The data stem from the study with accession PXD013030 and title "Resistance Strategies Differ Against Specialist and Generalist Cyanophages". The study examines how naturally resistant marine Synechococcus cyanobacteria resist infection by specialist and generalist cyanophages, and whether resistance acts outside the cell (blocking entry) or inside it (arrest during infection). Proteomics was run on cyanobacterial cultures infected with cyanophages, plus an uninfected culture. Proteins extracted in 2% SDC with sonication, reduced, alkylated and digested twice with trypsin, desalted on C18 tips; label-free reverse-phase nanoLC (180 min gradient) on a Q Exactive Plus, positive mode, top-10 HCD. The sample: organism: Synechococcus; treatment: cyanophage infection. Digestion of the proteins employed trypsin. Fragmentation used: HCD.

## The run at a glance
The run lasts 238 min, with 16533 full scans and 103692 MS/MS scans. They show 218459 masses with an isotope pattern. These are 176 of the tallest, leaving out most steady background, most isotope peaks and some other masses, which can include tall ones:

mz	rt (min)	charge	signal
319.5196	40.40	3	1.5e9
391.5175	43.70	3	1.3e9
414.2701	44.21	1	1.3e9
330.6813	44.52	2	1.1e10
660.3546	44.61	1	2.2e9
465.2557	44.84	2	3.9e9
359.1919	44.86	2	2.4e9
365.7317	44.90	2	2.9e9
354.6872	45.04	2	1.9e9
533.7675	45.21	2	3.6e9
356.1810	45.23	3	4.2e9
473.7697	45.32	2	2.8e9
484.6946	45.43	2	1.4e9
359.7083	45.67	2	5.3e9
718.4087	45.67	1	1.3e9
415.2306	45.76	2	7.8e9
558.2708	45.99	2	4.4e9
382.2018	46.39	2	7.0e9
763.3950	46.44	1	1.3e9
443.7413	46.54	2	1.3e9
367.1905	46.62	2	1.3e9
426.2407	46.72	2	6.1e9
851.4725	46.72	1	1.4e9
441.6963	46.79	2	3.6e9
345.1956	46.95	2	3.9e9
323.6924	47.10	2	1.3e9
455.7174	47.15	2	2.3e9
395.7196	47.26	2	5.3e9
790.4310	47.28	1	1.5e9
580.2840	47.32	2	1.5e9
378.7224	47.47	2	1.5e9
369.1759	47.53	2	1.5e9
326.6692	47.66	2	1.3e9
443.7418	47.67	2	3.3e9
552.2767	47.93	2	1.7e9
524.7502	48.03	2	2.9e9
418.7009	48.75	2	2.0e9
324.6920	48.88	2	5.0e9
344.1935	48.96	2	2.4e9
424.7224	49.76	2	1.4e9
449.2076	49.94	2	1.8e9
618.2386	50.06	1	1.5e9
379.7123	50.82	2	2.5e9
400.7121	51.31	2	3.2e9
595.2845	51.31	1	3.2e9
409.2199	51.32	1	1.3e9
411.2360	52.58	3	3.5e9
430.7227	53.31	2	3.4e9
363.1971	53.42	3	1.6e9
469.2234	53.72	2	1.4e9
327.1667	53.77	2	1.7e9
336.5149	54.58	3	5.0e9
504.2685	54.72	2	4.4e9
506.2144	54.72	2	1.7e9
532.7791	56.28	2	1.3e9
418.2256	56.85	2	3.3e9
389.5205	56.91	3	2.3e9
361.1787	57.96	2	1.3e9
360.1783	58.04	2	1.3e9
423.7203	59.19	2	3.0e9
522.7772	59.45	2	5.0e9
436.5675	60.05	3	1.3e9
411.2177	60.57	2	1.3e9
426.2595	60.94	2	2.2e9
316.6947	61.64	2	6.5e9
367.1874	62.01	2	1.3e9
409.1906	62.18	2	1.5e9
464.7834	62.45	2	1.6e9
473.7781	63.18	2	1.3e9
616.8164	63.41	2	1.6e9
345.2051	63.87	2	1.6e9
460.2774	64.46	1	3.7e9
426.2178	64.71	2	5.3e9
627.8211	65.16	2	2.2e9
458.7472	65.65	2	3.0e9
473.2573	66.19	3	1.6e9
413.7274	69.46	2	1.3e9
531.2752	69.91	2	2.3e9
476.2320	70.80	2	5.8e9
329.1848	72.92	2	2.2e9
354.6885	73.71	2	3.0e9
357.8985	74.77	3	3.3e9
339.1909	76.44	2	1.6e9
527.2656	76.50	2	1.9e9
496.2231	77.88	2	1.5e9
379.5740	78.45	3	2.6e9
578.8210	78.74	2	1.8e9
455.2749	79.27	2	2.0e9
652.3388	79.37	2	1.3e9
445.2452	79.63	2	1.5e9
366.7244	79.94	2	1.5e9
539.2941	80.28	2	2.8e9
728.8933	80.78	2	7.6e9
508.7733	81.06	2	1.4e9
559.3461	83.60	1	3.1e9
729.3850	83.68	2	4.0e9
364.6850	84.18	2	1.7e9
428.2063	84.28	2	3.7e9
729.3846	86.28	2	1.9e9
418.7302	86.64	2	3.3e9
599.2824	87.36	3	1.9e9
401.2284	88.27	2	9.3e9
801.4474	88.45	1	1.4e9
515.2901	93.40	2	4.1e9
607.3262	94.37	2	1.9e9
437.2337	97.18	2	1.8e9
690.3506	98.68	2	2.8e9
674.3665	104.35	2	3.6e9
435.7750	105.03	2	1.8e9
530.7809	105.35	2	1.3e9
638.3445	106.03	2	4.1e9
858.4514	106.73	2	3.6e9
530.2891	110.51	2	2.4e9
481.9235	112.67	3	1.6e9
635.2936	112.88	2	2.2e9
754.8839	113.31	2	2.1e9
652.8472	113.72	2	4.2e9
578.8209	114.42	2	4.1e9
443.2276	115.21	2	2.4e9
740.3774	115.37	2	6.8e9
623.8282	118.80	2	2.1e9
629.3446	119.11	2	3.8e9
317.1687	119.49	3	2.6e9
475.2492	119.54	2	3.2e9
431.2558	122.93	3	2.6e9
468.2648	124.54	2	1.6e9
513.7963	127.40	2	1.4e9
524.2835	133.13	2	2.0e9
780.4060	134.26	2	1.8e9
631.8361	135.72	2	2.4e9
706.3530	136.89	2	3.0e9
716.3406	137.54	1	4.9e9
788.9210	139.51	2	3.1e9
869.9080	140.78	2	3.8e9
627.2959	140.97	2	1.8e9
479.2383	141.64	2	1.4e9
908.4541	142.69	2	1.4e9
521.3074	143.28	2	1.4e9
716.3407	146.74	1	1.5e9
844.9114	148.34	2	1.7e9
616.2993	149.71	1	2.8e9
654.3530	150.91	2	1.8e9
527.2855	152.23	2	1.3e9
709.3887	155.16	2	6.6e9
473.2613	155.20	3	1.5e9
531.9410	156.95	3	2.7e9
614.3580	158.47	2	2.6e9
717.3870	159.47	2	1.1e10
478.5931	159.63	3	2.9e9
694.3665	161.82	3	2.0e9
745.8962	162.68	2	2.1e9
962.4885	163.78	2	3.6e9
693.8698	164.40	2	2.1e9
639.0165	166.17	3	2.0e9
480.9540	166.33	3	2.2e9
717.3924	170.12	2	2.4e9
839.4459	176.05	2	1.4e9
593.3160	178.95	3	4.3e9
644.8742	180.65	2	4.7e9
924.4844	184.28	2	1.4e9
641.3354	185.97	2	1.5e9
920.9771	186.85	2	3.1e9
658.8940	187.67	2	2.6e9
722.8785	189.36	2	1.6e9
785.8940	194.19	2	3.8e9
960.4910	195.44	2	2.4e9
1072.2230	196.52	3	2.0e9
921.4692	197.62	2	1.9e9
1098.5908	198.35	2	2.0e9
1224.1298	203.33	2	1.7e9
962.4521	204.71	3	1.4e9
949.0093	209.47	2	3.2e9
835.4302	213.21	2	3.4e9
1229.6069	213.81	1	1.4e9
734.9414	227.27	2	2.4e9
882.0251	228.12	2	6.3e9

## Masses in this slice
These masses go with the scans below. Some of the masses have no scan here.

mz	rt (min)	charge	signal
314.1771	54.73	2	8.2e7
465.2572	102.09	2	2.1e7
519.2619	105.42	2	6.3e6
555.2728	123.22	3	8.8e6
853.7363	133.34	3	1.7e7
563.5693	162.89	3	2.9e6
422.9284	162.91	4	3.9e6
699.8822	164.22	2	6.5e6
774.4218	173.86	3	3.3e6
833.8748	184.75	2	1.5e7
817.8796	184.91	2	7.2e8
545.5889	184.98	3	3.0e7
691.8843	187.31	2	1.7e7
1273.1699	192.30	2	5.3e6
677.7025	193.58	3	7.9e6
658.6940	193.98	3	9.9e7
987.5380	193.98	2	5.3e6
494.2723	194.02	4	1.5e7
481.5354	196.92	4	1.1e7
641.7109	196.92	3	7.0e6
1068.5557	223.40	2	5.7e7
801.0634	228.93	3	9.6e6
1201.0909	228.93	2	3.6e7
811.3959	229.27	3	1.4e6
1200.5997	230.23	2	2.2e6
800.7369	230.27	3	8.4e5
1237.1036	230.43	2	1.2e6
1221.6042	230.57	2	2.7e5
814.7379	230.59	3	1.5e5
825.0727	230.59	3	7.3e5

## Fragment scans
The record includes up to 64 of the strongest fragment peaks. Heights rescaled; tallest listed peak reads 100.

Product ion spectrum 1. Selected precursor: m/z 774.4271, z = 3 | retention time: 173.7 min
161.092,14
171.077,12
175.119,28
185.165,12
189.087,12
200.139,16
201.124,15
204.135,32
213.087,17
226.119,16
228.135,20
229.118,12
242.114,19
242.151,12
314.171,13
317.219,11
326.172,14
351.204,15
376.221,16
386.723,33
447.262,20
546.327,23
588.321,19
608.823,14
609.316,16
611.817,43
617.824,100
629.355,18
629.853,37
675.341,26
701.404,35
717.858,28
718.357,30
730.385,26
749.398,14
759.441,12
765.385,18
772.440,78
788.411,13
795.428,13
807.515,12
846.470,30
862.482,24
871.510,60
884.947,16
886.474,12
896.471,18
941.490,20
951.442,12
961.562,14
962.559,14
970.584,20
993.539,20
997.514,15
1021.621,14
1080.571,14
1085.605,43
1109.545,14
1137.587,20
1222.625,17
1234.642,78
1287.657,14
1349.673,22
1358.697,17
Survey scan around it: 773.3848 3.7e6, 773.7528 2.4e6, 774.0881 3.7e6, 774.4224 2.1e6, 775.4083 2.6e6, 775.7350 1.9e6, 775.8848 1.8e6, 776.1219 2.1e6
ID: KM[Oxidation]LAQLAVVDPGSFSNVVATAKG selected as M+2, probable, 90%
Annotation:
- int(AK), 200.139
- y2, 204.135
- int(DP), 213.087
- int(PGS), 242.114
- int(QL), 242.151
- int(VVD), 314.171
- b6^2+, 351.204
- y4, 376.221
- b7^2+, 386.723
- y5, 447.262
- y6, 546.327
- b5, 588.321
- y13-H2O^2+, 608.823
- y13-NH3^2+, 609.316
- y13^2+, 617.824
- y14^2+, 675.341
- b6, 701.404
- y8, 759.441
- b7, 772.440
- b8-CH4SO, 807.515
- y9, 846.470
- b8, 871.510
- b9, 970.584
- y10, 993.539
- y11, 1080.571
- b10, 1085.605
- y12, 1137.587
- y13, 1234.642
- y14, 1349.673

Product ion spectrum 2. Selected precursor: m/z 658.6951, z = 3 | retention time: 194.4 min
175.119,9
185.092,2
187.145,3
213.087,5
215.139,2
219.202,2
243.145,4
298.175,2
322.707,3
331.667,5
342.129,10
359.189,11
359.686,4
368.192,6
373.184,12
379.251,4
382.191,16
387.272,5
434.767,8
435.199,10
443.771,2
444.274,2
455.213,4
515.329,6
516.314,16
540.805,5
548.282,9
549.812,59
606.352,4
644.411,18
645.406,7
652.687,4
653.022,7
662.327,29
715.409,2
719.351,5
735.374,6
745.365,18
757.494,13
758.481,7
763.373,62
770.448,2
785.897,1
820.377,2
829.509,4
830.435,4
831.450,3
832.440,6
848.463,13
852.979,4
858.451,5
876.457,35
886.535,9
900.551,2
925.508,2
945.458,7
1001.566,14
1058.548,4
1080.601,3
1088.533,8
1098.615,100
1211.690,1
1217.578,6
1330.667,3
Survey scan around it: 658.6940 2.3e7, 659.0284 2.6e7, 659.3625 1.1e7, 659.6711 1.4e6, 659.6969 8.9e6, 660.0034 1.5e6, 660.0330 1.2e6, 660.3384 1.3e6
ID: RYDLNTLPDELKELVR, confident, 99%
Annotation:
- y1, 175.119
- int(PD-CO), 185.092
- int(TL-CO), 187.145
- int(PD), 213.087
- int(TL), 215.139
- y5^2+, 322.707
- b5^2+, 331.667
- int(PDE), 342.129
- b6-H2O^2+, 373.184
- y6^2+, 379.251
- b6^2+, 382.191
- y3, 387.272
- y7-H2O^2+, 434.767
- b3, 435.199
- y7^2+, 443.771
- y7^2+ isotope, 444.274
- int(LPDE), 455.213
- y4, 516.314
- y9-H2O^2+, 540.805
- b4, 548.282
- y9^2+, 549.812
- y10^2+, 606.352
- y5, 644.411
- p-H2O^3+, 652.687
- p-NH3^3+, 653.022
- b5, 662.327
- a6, 735.374
- b6-H2O, 745.365
- y6, 757.494
- b6, 763.373
- y13^2+, 770.448
- b13-NH3^2+, 785.897
- a7, 848.463
- b7-H2O, 858.451
- b7, 876.457
- y7, 886.535
- y8, 1001.566
- y9-H2O, 1080.601
- b9, 1088.533
- y9, 1098.615
- y10, 1211.690
- b10, 1217.578
- b11, 1330.667

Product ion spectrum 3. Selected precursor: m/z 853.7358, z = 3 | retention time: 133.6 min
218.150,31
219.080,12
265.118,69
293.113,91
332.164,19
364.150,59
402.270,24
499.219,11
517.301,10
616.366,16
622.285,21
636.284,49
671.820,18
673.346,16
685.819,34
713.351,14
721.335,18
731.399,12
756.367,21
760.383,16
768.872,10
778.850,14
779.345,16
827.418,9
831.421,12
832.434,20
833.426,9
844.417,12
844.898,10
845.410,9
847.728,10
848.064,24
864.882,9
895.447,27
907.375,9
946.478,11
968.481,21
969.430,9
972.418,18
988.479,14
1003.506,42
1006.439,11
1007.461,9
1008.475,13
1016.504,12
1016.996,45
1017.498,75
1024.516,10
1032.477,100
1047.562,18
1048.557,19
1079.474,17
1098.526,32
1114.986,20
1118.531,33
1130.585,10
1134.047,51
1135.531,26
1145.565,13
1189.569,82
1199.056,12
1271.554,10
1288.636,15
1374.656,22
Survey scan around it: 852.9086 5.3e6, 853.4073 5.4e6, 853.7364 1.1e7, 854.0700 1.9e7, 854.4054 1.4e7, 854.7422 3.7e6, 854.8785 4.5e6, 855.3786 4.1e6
ID: YEAYGWHVQHVADGNTDVDAIAK, confident, 99%
Annotation:
- y2, 218.150
- a2, 265.118
- b2, 293.113
- b3, 364.150
- y4, 402.270
- y5, 517.301
- y6, 616.366
- b10^2+, 636.284
- b11^2+, 685.819
- y14^2+, 713.351
- b12^2+, 721.335
- y7, 731.399
- y21^3+, 756.367
- y15-NH3^2+, 768.872
- b13^2+, 778.850
- b13^2+ isotope, 779.345
- y8, 832.434
- p-H2O^3+, 847.728
- p-NH3^3+, 848.064
- y17^2+, 895.447
- b7, 907.375
- y9, 946.478
- b17^2+, 972.418
- y18^2+, 988.479
- y10, 1003.506
- b8, 1006.439
- y19-NH3^2+, 1008.475
- y19^2+, 1016.996
- y19^2+ isotope, 1017.498
- b19^2+, 1079.474
- y20^2+, 1098.526
- b20^2+, 1114.986
- y11, 1118.531
- y21^2+, 1134.047
- y12, 1189.569
- b10, 1271.554
- y13, 1288.636
Probably mixed in: M[Oxidation]AIDEINAAGGVEVDGK, 2+, precursor 852.91. Ions: b2 219.080, b3 332.164, y8 760.383, y9 831.421, y11 1016.504

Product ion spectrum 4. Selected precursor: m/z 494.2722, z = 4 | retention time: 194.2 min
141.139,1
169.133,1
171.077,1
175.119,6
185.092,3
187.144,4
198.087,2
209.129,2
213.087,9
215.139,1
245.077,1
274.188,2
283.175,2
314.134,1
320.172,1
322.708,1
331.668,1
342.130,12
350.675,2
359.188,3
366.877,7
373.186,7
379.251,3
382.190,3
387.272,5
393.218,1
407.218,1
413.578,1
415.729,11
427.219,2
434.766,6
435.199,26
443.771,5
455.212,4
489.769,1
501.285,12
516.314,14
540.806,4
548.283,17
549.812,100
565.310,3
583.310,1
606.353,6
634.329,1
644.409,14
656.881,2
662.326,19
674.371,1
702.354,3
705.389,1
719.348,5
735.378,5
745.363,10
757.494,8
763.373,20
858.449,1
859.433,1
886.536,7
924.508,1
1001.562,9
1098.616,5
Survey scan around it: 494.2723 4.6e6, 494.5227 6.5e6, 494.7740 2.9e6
Same neutral mass as scan 2, in a different charge state and at about the same time. The peaks in common include that scan's y6, y6^2+, y7, y7^2+, y8, y9, y9^2+ and y10^2+.
ID: RYDLNTLPDELKELVR, confident, 99%
Annotation:
- y1, 175.119
- int(PD-CO), 185.092
- int(TL-CO), 187.144
- int(PD), 213.087
- int(TL), 215.139
- int(DE), 245.077
- y2, 274.188
- b2, 320.172
- y5^2+, 322.708
- b5^2+, 331.668
- int(PDE), 342.130
- y9^3+, 366.877
- b6-H2O^2+, 373.186
- y6^2+, 379.251
- b6^2+, 382.190
- y3, 387.272
- int(TLPD), 427.219
- y7-H2O^2+, 434.766
- b3, 435.199
- y7^2+, 443.771
- int(LPDE), 455.212
- p-H2O^4+, 489.769
- y8^2+, 501.285
- y4, 516.314
- y9-H2O^2+, 540.806
- b4, 548.283
- y9^2+, 549.812
- int(PDELK), 583.310
- y10^2+, 606.353
- a5, 634.329
- y5, 644.409
- y11^2+, 656.881
- b5, 662.326
- y12-NH3^2+, 705.389
- a6, 735.378
- b6-H2O, 745.363
- y6, 757.494
- b6, 763.373
- b7-H2O, 858.449
- b7-NH3, 859.433
- y7, 886.536
- y8, 1001.562
- y9, 1098.616

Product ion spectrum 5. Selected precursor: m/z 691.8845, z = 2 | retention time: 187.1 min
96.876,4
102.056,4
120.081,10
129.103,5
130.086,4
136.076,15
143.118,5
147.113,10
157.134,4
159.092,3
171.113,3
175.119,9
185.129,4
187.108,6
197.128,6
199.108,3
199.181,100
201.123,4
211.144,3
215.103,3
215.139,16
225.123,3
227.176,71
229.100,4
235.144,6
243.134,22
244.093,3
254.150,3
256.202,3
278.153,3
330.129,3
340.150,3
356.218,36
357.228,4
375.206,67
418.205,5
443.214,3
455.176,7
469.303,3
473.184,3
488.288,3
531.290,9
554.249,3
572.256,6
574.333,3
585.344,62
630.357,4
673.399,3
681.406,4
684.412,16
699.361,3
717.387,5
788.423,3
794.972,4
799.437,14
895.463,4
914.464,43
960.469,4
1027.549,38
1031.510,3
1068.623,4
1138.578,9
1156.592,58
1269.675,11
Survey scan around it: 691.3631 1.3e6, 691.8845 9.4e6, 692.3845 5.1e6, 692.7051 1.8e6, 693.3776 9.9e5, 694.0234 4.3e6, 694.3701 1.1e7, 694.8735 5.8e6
ID: ILEIDDVPLPMK, confident, 99%
Annotation:
- imm E, 102.056
- y1-H2O, 129.103
- y1-NH3, 130.086
- y1, 147.113
- int(DV-CO), 187.108
- int(VP), 197.128
- a2, 199.181
- int(PL), 211.144
- int(DV), 215.103
- int(LE-CO), 215.139
- int(LE-H2O), 225.123
- b2, 227.176
- int(PM), 229.100
- int(LE), 243.134
- y2, 278.153
- int(DDV), 330.129
- b3, 356.218
- y3, 375.206
- int(IDDV), 443.214
- b4, 469.303
- y4, 488.288
- y5, 585.344
- y6, 684.412
- b6, 699.361
- y7, 799.437
- y8, 914.464
- y9, 1027.549
- y10-H2O, 1138.578
- y10, 1156.592
- y11, 1269.675

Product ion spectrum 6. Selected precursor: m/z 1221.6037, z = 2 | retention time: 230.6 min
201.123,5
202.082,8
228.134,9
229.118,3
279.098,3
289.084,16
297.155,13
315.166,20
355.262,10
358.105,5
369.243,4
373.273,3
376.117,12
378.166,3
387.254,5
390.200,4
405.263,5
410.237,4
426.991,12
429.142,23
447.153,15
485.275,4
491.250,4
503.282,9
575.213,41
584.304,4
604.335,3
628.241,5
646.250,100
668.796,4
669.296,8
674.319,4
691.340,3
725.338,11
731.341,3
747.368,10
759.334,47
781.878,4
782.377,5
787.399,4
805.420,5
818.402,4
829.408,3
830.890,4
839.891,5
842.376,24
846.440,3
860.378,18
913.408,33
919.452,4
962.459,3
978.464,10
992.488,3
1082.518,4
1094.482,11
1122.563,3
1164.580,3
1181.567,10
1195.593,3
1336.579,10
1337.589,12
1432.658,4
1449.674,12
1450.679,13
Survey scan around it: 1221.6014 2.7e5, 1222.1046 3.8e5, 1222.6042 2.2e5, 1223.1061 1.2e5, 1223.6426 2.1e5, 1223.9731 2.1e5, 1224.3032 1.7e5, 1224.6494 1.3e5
ID: [Delta:H(2)C(2)]-DM[Oxidation]SAQALTAYNQLLDYVINSLG, probable, 90%
Annotation:
- int(SL), 201.123
- int(NS), 202.082
- int(IN), 228.134
- int(LD), 229.118
- int(DY), 279.098
- b2, 289.084
- int(INS-H2O), 297.155
- int(INS), 315.166
- b3-H2O, 358.105
- b3, 376.117
- int(DYV), 378.166
- y4, 390.200
- b4-H2O, 429.142
- b4, 447.153
- y5-H2O, 485.275
- int(LDYV), 491.250
- y5, 503.282
- b5, 575.213
- b6-H2O, 628.241
- b6, 646.250
- a7, 731.341
- b7, 759.334
- b8-H2O, 842.376
- b8, 860.378
- b9-H2O, 913.408
- b10, 1094.482
- b12, 1336.579
- b12 isotope, 1337.589
- b13-NH3, 1432.658
- b13, 1449.674
- b13 isotope, 1450.679

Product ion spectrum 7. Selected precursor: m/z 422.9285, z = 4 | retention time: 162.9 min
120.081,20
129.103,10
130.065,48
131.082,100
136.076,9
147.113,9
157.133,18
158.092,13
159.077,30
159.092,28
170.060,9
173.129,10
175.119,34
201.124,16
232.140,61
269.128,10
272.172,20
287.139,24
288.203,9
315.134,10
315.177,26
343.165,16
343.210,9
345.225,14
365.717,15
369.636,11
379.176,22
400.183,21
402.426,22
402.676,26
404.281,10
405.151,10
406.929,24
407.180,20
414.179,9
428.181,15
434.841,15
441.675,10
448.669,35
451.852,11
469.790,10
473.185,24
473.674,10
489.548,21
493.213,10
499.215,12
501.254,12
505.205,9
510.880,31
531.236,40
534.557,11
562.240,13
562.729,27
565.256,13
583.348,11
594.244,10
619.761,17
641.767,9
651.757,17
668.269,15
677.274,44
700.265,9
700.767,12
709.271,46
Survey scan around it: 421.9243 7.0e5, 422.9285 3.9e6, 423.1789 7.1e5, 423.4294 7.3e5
ID: SAIDDLQDVEWM[Oxidation]GR, carrying a calcium ion in place of two protons (+37.947 Da) at an undetermined site, probable, 90%
Annotation:
- a2, 131.082
- y1-NH3, 158.092
- b2, 159.077
- imm W, 159.092
- y1, 175.119
- y2, 232.140
- y3-CH4SO, 315.177
- y3, 379.176
- p-CH4SO^4+, 406.929
- p-CH4SO^4+ isotope, 407.180
- y7-CH4SO^2+, 441.675
- y7^2+, 473.674
- y4-CH4SO, 501.254
- y4, 565.256
- y9^2+, 594.244
- y10-CH4SO^2+, 619.761
- y10^2+, 651.757
- y5-NH3, 677.274
- y11-H2O^2+, 700.265
- y11-H2O^2+ isotope, 700.767
- y11^2+, 709.271

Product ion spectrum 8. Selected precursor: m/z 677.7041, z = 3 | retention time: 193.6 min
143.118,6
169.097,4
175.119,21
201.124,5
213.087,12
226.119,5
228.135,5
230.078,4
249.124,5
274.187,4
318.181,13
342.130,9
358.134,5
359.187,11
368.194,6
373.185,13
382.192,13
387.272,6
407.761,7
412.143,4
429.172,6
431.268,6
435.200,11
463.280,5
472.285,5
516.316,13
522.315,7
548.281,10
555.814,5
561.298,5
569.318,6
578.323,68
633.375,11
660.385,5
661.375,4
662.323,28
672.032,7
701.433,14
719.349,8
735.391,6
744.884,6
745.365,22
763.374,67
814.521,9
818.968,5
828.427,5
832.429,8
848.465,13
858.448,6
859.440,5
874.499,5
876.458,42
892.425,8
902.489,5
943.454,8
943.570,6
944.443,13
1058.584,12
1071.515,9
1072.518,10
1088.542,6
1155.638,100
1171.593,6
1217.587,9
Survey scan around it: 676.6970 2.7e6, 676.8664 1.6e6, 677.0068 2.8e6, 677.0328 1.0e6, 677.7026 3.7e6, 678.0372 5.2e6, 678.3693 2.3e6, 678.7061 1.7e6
Against scan 2, the neutral mass is about 57.03 Da heavier. Recurring here: that scan's b6, b6^2+, b7, b9, b10, y1, y3 and y4. Shifted by that mass, divided by the ion's charge: scan 2's y5 to 701.433, y6 to 814.521, y6^2+ to 407.761, y7 to 943.570, y7^2+ to 472.285.
ID: RYDLNTLPDELK[Carbamidomethyl]ELVR, probable, 90%
Annotation:
- y1, 175.119
- int(PD), 213.087
- int(LN), 228.135
- y2, 274.187
- int(PDE), 342.130
- b6-H2O^2+, 373.185
- b6^2+, 382.192
- y3, 387.272
- y6^2+, 407.761
- b3, 435.200
- y7-H2O^2+, 463.280
- y7^2+, 472.285
- y4, 516.316
- b4, 548.281
- y9-H2O^2+, 569.318
- y9^2+, 578.323
- b5, 662.323
- p-NH3^3+, 672.032
- y5, 701.433
- b6-H2O, 745.365
- b6, 763.374
- y6, 814.521
- a7, 848.465
- b7-H2O, 858.448
- b7-NH3, 859.440
- b7, 876.458
- y7, 943.570
- y8, 1058.584
- b9-NH3, 1071.515
- b9-NH3 isotope, 1072.518
- b9, 1088.542
- y9, 1155.638
- b10, 1217.587

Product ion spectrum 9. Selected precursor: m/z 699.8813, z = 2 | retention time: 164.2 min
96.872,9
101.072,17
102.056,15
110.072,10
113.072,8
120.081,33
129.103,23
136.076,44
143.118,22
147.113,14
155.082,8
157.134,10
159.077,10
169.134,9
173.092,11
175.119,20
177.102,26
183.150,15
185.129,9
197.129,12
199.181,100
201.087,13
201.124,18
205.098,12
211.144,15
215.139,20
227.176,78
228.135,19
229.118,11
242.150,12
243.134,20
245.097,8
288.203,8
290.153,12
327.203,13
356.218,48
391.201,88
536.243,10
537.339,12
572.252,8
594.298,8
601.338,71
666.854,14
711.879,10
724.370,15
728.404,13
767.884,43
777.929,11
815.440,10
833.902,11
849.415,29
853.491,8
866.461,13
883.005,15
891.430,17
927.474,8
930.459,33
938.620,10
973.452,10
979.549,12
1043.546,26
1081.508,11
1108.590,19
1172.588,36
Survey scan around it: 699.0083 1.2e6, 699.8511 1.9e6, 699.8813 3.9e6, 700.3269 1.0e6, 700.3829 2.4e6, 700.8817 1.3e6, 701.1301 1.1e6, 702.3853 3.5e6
Against scan 5, this peptide measures about 15.99 Da heavier. The peaks in common include scan 5's b2, b3 and y1. Shifted by that mass: that scan's y3 to 391.201, y5 to 601.338, y7 to 815.440, y8 to 930.459, y9 to 1043.546.
ID: ILEIDDVPLPM[Oxidation]K, confident, 99%
Annotation:
- imm E, 102.056
- y1-H2O, 129.103
- y1, 147.113
- a2, 199.181
- b2, 227.176
- y3-CH4SO, 327.203
- b3, 356.218
- y3, 391.201
- y5-CH4SO, 537.339
- y5, 601.338
- y7, 815.440
- y8-CH4SO, 866.461
- y8, 930.459
- y9-CH4SO, 979.549
- y9, 1043.546
- y10-CH4SO, 1108.590
- y10, 1172.588

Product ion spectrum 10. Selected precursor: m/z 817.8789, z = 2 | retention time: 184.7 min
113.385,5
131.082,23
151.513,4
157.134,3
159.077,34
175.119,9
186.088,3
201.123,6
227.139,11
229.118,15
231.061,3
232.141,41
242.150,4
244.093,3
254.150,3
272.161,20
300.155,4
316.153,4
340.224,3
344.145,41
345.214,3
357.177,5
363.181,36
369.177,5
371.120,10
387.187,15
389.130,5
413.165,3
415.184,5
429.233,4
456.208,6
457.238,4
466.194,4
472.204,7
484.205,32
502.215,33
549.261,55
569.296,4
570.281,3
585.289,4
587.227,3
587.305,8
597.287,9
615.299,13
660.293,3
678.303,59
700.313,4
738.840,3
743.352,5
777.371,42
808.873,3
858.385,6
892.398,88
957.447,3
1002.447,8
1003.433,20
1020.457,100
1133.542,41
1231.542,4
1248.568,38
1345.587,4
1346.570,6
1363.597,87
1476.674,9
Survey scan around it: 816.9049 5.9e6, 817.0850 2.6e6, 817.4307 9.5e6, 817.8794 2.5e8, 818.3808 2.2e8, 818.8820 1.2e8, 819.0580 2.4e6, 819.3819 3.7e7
Relative to scan 7, this peptide measures about 53.94 Da lighter. The peaks in common include scan 7's b2, y1 and y2.
ID: SAIDDLQDVEWMGR, confident, 99%
Annotation:
- a2, 131.082
- b2, 159.077
- y1, 175.119
- int(ID-CO), 201.123
- int(ID), 229.118
- int(DD), 231.061
- y2, 232.141
- int(LQ), 242.150
- int(QD), 244.093
- b3-H2O, 254.150
- b3, 272.161
- int(AID), 300.155
- int(IDD), 344.145
- int(DLQ), 357.177
- y3, 363.181
- b4-H2O, 369.177
- b4, 387.187
- int(AIDD), 415.184
- int(DDLQ), 472.204
- b5-H2O, 484.205
- b5, 502.215
- y4, 549.261
- a6, 587.305
- b6-H2O, 597.287
- b6, 615.299
- y5-H2O, 660.293
- y5, 678.303
- y12^2+, 738.840
- b7, 743.352
- y6, 777.371
- p-H2O^2+, 808.873
- b8, 858.385
- y7, 892.398
- b9, 957.447
- y8-H2O, 1002.447
- y8-NH3, 1003.433
- y8, 1020.457
- y9, 1133.542
- y10-NH3, 1231.542
- y10, 1248.568
- y11-H2O, 1345.587
- y11-NH3, 1346.570
- y11, 1363.597
- y12, 1476.674

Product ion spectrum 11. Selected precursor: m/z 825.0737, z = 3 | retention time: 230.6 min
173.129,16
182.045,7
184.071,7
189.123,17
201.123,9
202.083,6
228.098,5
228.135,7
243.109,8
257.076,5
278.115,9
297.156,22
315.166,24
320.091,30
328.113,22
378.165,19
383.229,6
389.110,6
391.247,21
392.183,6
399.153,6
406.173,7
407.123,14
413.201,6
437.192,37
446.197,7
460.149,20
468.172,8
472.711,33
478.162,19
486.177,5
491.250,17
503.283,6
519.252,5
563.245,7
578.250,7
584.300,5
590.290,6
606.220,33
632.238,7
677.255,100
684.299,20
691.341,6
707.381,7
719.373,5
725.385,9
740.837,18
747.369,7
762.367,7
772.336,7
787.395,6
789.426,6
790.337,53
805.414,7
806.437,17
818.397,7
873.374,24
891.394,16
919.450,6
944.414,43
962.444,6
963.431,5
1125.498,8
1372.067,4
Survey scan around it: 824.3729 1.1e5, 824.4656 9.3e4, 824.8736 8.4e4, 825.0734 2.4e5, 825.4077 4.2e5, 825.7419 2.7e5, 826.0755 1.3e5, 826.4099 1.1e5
ID: [Carbamidomethyl]-DM[Oxidation]SAQALTAYNQLLDYVINSLG, possible, 40%
Annotation:
- int(SL-CO), 173.129
- int(NS-H2O), 184.071
- y2, 189.123
- int(SL), 201.123
- int(NS), 202.083
- int(IN), 228.135
- int(NQ), 243.109
- int(YN), 278.115
- int(INS-H2O), 297.156
- int(INS), 315.166
- b2, 320.091
- int(DYV), 378.165
- b3-H2O, 389.110
- int(LDY), 392.183
- int(YNQ), 406.173
- b3, 407.123
- b4-H2O, 460.149
- b4, 478.162
- int(LDYV), 491.250
- y5, 503.283
- b5, 606.220
- b6, 677.255
- b7-H2O, 772.336
- b7, 790.337
- b8-H2O, 873.374
- b8, 891.394
- b9-H2O, 944.414
- b10, 1125.498

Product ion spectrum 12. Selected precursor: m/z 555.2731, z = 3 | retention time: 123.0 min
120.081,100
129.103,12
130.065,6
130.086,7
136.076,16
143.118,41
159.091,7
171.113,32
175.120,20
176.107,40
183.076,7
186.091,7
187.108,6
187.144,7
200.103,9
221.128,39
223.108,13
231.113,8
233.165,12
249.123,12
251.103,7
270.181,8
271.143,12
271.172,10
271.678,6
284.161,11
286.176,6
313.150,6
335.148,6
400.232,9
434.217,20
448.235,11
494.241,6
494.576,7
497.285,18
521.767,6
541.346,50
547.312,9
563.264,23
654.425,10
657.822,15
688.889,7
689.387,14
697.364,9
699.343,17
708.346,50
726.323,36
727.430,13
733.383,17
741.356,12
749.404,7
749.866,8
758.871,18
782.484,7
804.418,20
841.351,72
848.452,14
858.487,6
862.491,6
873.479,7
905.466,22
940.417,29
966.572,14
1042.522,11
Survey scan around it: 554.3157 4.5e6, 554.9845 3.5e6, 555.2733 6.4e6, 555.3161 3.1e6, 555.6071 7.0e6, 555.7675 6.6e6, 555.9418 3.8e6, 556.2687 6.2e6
ID: FTTGNTHTAWVIC[Carbamidomethyl]R, confident, 99%
Annotation:
- imm F, 120.081
- imm W, 159.091
- y1, 175.120
- a2, 221.128
- b2-H2O, 231.113
- b2, 249.123
- y2, 335.148
- y3, 448.235
- y8^2+, 521.767
- y11^2+, 657.822
- y12-H2O^2+, 699.343
- y12^2+, 708.346
- y5, 733.383
- y13-H2O^2+, 749.866
- y13^2+, 758.871
- y6, 804.418
- y7, 905.466
- y8, 1042.522

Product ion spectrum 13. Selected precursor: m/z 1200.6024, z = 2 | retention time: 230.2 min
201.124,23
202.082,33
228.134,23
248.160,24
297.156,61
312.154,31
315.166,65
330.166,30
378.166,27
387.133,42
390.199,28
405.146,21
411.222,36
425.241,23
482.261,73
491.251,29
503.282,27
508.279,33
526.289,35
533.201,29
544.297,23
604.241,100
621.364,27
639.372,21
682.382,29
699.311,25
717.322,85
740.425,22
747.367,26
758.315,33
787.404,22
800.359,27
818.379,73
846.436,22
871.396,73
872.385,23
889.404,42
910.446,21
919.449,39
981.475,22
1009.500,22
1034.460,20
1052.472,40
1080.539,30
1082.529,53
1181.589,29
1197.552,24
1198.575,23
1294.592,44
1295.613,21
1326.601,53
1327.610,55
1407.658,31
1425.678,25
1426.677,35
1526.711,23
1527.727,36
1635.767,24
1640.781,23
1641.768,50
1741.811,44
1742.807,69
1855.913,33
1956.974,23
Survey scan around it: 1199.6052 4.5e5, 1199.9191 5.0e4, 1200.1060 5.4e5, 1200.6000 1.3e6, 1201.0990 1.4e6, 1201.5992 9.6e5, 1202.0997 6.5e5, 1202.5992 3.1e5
Compared with scan 6, the neutral mass is about 42.00 Da lighter. Recurring here: scan 6's y4 and y5. Moved by the same mass: scan 6's b4 to 405.146, b5 to 533.201, b6 to 604.241, b7 to 717.322, b8 to 818.379.
ID: DMSAQALTAYNQLLDYVINSLG, probable, 90%
Annotation:
- int(INS-H2O), 297.156
- int(INS), 315.166
- int(DYV), 378.166
- b4-H2O, 387.133
- y4, 390.199
- b4, 405.146
- int(LDYV), 491.251
- y5, 503.282
- b5, 533.201
- b6, 604.241
- b7-H2O, 699.311
- b7, 717.322
- b8-H2O, 800.359
- b8, 818.379
- b9-H2O, 871.396
- b9-NH3, 872.385
- b9, 889.404
- b10-H2O, 1034.460
- b10, 1052.472
- b12, 1294.592
- b13, 1407.658
- b15, 1635.767
Probably mixed in: EVTLTLTNTVEDGDEVTVAYTK, 2+, precursor 1199.60. Ions: y2 248.160, b3 330.166, y3 411.222, y4 482.261, b5 544.297, y6 682.382, y12 1326.601, y13 1425.678, y16 1741.811

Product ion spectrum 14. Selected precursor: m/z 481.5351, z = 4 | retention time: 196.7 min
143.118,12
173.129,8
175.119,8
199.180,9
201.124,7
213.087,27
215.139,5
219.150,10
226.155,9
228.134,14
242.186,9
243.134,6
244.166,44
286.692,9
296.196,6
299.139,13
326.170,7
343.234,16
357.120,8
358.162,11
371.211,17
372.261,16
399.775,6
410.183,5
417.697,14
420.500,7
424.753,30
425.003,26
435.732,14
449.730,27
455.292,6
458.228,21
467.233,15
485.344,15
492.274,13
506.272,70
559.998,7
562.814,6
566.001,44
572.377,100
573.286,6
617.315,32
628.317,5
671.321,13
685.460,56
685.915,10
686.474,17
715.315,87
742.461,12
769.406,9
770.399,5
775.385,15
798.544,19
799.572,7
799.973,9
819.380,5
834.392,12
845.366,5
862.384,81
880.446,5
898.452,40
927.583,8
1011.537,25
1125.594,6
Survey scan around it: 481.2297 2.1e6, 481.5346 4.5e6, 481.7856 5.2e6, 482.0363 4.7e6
ID: GGLPDIKDSLELLSLKPK, confident, 99%
Annotation:
- y2-H2O, 226.155
- b3, 228.134
- y2, 244.166
- y5^2+, 286.692
- int(LPD), 326.170
- y6^2+, 343.234
- y3, 372.261
- y7^2+, 399.775
- y15^4+, 424.753
- y15^4+ isotope, 425.003
- y8-H2O^2+, 455.292
- y4, 485.344
- y15^3+, 566.001
- y5, 572.377
- y6, 685.460
- y12^2+, 685.915
- y13^2+, 742.461
- y7, 798.544
- y14^2+, 799.973
- y8, 927.583

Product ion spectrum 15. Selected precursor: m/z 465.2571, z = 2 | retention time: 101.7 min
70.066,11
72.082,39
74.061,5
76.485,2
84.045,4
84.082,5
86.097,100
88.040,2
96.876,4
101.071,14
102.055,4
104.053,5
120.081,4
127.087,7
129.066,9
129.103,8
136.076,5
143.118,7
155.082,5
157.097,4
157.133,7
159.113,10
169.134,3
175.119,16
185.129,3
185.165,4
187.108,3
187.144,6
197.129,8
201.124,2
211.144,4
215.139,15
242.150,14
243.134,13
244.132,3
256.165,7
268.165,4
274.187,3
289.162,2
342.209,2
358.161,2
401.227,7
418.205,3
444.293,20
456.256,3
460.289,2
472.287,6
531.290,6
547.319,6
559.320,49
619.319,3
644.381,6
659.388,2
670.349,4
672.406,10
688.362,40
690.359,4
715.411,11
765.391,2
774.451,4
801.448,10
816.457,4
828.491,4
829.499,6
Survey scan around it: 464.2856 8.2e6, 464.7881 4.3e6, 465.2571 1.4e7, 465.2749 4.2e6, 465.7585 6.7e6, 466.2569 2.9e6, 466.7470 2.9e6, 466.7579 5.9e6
ID: GALEDGLVR, confident, 99%
Annotation:
- imm V, 72.082
- imm E-H2O, 84.045
- imm L/I, 86.097
- imm D, 88.040
- a2, 101.071
- imm E, 102.055
- b2, 129.066
- int(AL-CO), 157.133
- y1, 175.119
- int(AL), 185.129
- int(LE-CO), 215.139
- b3, 242.150
- int(LE), 243.134
- y2, 274.187
- int(LED), 358.161
- y7^2+, 401.227
- y4, 444.293
- p-H2O^2+, 456.256
- y5, 559.320
- y6-H2O, 670.349
- y6, 688.362
- y7, 801.448

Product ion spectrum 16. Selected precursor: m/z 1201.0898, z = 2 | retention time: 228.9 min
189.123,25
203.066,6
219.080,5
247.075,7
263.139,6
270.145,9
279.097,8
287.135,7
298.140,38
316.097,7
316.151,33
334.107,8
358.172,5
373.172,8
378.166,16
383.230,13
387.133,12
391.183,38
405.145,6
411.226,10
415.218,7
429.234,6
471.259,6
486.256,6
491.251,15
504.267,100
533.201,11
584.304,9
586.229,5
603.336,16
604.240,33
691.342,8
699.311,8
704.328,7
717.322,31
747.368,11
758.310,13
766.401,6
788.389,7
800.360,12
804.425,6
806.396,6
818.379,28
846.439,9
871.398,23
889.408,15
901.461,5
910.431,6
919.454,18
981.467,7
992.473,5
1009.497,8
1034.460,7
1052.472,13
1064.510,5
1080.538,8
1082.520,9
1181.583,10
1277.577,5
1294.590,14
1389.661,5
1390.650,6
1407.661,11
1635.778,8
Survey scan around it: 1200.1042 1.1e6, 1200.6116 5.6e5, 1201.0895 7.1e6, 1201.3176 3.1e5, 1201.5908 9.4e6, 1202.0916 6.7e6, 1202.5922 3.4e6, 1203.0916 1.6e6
Compared with scan 13, this peptide measures about 0.97 Da heavier. The peaks in common include that scan's b5, b6, b7, b8, b9, b10, b13 and b15. Moved by the same mass: that scan's y4 to 391.183, y5 to 504.267.
ID: DMSAQALTAYNQLLDYVIN[Deamidated]SLG, confident, 98%
Annotation:
- y2, 189.123
- int(N[Deamidated]S), 203.066
- a2, 219.080
- b2, 247.075
- int(YV), 263.139
- int(DY), 279.097
- int(SAQ), 287.135
- int(IN[Deamidated]S-H2O), 298.140
- b3-H2O, 316.097
- int(IN[Deamidated]S), 316.151
- b3, 334.107
- int(SAQA), 358.172
- y4-H2O, 373.172
- int(DYV), 378.166
- b4-H2O, 387.133
- y4, 391.183
- b4, 405.145
- int(VIN[Deamidated]S), 415.218
- int(IN[Deamidated]SL), 429.234
- y5-H2O, 486.256
- int(LDYV), 491.251
- y5, 504.267
- b5, 533.201
- b6-H2O, 586.229
- y6, 603.336
- b6, 604.240
- b7-H2O, 699.311
- b7, 717.322
- y7, 766.401
- b8-H2O, 800.360
- b8, 818.379
- b9-H2O, 871.398
- b9, 889.408
- b10-H2O, 1034.460
- b10, 1052.472
- b13, 1407.661
- b15, 1635.778

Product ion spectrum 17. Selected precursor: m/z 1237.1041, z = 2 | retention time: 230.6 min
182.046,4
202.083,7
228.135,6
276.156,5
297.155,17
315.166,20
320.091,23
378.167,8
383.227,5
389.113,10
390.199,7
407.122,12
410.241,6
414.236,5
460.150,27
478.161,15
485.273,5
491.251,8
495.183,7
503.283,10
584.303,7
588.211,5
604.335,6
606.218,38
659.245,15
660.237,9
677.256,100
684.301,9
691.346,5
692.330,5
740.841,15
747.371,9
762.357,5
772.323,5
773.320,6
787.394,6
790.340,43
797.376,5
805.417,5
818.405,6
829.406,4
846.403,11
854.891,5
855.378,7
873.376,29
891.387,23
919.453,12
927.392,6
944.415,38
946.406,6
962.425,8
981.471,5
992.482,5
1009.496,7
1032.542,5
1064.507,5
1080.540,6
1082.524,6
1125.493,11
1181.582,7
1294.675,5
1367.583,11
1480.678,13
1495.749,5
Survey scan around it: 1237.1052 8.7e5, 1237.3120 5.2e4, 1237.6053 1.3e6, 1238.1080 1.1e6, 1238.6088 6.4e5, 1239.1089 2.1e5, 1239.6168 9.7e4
Compared with scan 6, the neutral mass is about 31.00 Da heavier. Recurring here: that scan's y4 and y5. Shifted by that mass: scan 6's b2 to 320.091, b3 to 407.122, b4 to 478.161, b5 to 606.218, b6 to 677.256.
ID: [Carbamidomethyl]-DM[Oxidation]SAQALTAYNQLLDYVINSLG, probable, 90%
Annotation:
- int(NS), 202.083
- int(IN), 228.135
- y3, 276.156
- int(INS-H2O), 297.155
- int(INS), 315.166
- b2, 320.091
- int(DYV), 378.167
- b3-H2O, 389.113
- y4, 390.199
- b3, 407.122
- int(QALT), 414.236
- b4-H2O, 460.150
- b4, 478.161
- y5-H2O, 485.273
- int(LDYV), 491.251
- y5, 503.283
- b5-H2O, 588.211
- b5, 606.218
- b6-H2O, 659.245
- b6, 677.256
- b7-H2O, 772.323
- b7-NH3, 773.320
- b7, 790.340
- b8-H2O, 873.376
- b8, 891.387
- b9-H2O, 944.415
- b9, 962.425
- b10, 1125.493
- b12, 1367.583
- b13, 1480.678

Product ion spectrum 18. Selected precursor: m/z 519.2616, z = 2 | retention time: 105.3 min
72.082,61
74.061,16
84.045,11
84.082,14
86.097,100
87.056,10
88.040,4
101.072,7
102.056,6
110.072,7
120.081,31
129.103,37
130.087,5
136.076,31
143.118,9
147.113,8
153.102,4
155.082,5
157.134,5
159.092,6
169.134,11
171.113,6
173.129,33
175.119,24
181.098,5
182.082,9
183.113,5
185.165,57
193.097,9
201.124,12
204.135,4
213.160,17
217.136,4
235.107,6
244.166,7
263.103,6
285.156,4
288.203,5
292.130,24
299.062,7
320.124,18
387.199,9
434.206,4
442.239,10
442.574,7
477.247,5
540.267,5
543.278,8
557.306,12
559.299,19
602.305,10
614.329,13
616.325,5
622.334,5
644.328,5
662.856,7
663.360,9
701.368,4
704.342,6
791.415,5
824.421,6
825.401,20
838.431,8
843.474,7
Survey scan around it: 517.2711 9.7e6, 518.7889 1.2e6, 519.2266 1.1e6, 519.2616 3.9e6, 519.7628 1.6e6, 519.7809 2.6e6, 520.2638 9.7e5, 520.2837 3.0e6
ID: LGYM[Oxidation]GLPDR, possible, 50%
Annotation:
- imm L/I, 86.097
- imm D, 88.040
- imm Y, 136.076
- a2, 143.118
- b2-H2O, 153.102
- b2, 171.113
- y1, 175.119
- y3, 387.199
- y7^2+, 434.206
- y5, 557.306
- y6, 704.342

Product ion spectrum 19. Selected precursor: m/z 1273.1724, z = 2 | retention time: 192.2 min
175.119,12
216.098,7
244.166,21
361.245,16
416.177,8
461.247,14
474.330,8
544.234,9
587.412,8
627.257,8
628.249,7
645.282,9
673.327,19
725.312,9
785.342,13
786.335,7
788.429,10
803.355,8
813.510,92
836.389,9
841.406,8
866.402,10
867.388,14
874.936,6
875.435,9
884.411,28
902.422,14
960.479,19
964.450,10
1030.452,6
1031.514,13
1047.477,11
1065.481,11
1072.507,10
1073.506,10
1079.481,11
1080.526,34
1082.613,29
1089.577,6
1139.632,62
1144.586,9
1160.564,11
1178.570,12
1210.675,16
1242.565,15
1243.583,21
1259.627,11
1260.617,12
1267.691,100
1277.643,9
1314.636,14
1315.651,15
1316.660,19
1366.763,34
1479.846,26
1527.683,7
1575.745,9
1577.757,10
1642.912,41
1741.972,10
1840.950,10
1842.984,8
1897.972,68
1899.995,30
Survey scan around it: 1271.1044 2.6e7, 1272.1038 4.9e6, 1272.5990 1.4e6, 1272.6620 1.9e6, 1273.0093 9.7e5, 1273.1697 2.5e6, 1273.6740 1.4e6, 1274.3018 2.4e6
ID: TNAEQTGTVYLVGAGPGDPELLTLK selected as M+1, confident, 99%
Annotation:
- b2, 216.098
- y3, 361.245
- b4, 416.177
- y4, 474.330
- b5, 544.234
- y5, 587.412
- b6, 645.282
- b8-H2O, 785.342
- b8-NH3, 786.335
- b8, 803.355
- y7, 813.510
- b9-H2O, 884.411
- b9, 902.422
- b10-H2O, 1047.477
- b10, 1065.481
- y10, 1082.613
- y11, 1139.632
- b11-H2O, 1160.564
- b11, 1178.570
- y12, 1210.675
- b12-H2O, 1259.627
- b12-NH3, 1260.617
- y13, 1267.691
- b12, 1277.643
- b13-H2O, 1316.660
- y14, 1366.763
- y15, 1479.846
- y16, 1642.912
- y17, 1741.972

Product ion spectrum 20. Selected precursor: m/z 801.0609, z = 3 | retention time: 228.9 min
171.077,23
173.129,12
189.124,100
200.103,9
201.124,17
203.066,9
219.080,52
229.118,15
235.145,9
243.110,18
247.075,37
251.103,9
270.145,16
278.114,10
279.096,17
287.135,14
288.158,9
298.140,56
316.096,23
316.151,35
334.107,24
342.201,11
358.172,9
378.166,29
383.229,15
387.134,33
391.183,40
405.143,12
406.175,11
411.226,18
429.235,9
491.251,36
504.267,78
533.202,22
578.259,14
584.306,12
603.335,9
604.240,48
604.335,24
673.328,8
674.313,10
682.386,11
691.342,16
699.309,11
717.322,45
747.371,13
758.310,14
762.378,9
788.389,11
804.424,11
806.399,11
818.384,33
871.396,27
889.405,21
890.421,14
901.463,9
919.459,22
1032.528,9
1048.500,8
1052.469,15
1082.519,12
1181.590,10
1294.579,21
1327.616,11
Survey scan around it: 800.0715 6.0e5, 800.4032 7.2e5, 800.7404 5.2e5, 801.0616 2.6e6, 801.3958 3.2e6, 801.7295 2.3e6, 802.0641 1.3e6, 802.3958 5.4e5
The same neutral mass as scan 16, in a different charge state and at about the same time. Recurring here: that scan's b6, b7, b9, b10, y2, y4, y5 and y6.
ID: DMSAQALTAYNQLLDYVIN[Deamidated]SLG, probable, 95%
Annotation:
- int(SL-CO), 173.129
- y2, 189.124
- int(AQ), 200.103
- int(SL), 201.124
- int(N[Deamidated]S), 203.066
- a2, 219.080
- int(LD), 229.118
- int(NQ), 243.110
- b2, 247.075
- int(DY-CO), 251.103
- int(YN), 278.114
- int(DY), 279.096
- int(SAQ), 287.135
- int(IN[Deamidated]S-H2O), 298.140
- b3-H2O, 316.096
- int(IN[Deamidated]S), 316.151
- b3, 334.107
- int(LLD), 342.201
- int(SAQA), 358.172
- int(DYV), 378.166
- b4-H2O, 387.134
- y4, 391.183
- b4, 405.143
- int(YNQ), 406.175
- int(IN[Deamidated]SL), 429.235
- int(LDYV), 491.251
- y5, 504.267
- b5, 533.202
- y6, 603.335
- b6, 604.240
- b7-H2O, 699.309
- b7, 717.322
- b9-H2O, 871.396
- b9, 889.405
- b10, 1052.469
- b12, 1294.579

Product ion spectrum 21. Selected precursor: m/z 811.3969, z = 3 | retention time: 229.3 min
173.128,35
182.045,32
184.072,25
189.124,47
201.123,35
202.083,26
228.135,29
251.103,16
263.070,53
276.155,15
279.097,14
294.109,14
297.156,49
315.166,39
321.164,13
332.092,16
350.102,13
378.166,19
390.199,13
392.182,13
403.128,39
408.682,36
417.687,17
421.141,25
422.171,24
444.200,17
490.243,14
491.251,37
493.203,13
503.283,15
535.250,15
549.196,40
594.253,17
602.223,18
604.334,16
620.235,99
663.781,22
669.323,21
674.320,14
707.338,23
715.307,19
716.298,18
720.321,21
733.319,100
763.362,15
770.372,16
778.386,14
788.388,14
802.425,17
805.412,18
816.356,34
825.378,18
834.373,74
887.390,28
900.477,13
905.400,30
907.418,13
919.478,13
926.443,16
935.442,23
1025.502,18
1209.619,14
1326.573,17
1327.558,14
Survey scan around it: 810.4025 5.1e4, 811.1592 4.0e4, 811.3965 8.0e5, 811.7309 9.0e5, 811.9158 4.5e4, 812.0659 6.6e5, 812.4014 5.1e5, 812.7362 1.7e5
ID: DM[Dioxidation]SAQALTAYNQLLDYVINSLG, unlikely, 35%
Annotation:
- y2, 189.124
- y3, 276.155
- y4, 390.199
- y5, 503.283
- b12, 1326.573

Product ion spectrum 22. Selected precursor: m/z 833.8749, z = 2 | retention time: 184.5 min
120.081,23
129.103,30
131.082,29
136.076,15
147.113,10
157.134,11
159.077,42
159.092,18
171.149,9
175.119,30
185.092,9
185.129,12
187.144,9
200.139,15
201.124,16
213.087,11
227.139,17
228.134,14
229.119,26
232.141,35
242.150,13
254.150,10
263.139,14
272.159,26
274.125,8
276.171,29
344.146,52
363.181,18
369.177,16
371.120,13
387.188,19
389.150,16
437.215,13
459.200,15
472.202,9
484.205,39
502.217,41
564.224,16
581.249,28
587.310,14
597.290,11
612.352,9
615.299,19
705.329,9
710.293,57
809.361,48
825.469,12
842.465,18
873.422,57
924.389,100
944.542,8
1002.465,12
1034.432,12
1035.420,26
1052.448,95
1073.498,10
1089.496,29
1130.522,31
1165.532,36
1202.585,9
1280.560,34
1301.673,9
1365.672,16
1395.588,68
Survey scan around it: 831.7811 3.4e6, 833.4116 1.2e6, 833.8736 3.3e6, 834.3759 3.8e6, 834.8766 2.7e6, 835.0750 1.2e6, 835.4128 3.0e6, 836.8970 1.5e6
Against scan 10, this peptide measures about 31.99 Da heavier. The peaks in common include that scan's b2, b3, b4, b5, b6, y1, y2 and y3. Moved by the same mass: that scan's y4 to 581.249, y5 to 710.293, y6 to 809.361, y7 to 924.389, y8 to 1052.448.
ID: SAIDDLQDVEW[Dioxidation]MGR, probable, 90%
Annotation:
- a2, 131.082
- int(AI-CO), 157.134
- b2, 159.077
- imm W, 159.092
- y1, 175.119
- int(AI), 185.129
- int(ID-CO), 201.124
- int(ID), 229.119
- y2, 232.141
- int(LQ), 242.150
- b3-H2O, 254.150
- b3, 272.159
- int(IDD), 344.146
- y3, 363.181
- b4-H2O, 369.177
- b4, 387.188
- int(DDLQ), 472.202
- b5-H2O, 484.205
- b5, 502.217
- y4-NH3, 564.224
- y4, 581.249
- b6-H2O, 597.290
- b6, 615.299
- y5, 710.293
- y6, 809.361
- y7, 924.389
- y8-H2O, 1034.432
- y8-NH3, 1035.420
- y8, 1052.448
- y9, 1165.532
- y10, 1280.560
- y11, 1395.588

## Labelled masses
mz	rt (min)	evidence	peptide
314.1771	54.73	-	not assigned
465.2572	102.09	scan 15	GALEDGLVR
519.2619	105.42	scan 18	LGYM[Oxidation]GLPDR (uncertain)
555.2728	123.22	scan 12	FTTGNTHTAWVIC[Carbamidomethyl]R
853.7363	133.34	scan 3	YEAYGWHVQHVADGNTDVDAIAK
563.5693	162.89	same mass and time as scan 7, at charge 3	SAIDDLQDVEWM[Oxidation]GR with a calcium ion in place of two protons (+37.947 Da); the site is not settled
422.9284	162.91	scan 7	SAIDDLQDVEWM[Oxidation]GR plus a calcium ion in place of two protons (+37.947 Da), site not determined
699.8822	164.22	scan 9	ILEIDDVPLPM[Oxidation]K
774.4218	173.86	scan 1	KM[Oxidation]LAQLAVVDPGSFSNVVATAKG selected as M+2
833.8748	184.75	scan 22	SAIDDLQDVEW[Dioxidation]MGR
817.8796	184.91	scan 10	SAIDDLQDVEWMGR
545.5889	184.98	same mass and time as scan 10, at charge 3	SAIDDLQDVEWMGR
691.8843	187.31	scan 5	ILEIDDVPLPMK
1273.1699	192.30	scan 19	TNAEQTGTVYLVGAGPGDPELLTLK selected as M+1
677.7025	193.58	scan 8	RYDLNTLPDELK[Carbamidomethyl]ELVR
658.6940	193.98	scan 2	RYDLNTLPDELKELVR
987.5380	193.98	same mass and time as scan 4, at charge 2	RYDLNTLPDELKELVR
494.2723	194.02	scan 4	RYDLNTLPDELKELVR
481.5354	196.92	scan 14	GGLPDIKDSLELLSLKPK
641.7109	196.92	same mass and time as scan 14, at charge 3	GGLPDIKDSLELLSLKPK
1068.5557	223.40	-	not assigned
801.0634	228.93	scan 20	DMSAQALTAYNQLLDYVIN[Deamidated]SLG
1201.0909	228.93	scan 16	DMSAQALTAYNQLLDYVIN[Deamidated]SLG
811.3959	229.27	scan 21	DM[Dioxidation]SAQALTAYNQLLDYVINSLG (only a guess)
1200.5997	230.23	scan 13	DMSAQALTAYNQLLDYVINSLG
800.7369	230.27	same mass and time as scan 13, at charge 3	DMSAQALTAYNQLLDYVINSLG
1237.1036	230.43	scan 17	[Carbamidomethyl]-DM[Oxidation]SAQALTAYNQLLDYVINSLG
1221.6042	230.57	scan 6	[Delta:H(2)C(2)]-DM[Oxidation]SAQALTAYNQLLDYVINSLG
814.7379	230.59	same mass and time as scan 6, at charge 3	[Delta:H(2)C(2)]-DM[Oxidation]SAQALTAYNQLLDYVINSLG
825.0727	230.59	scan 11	[Carbamidomethyl]-DM[Oxidation]SAQALTAYNQLLDYVINSLG (only a guess)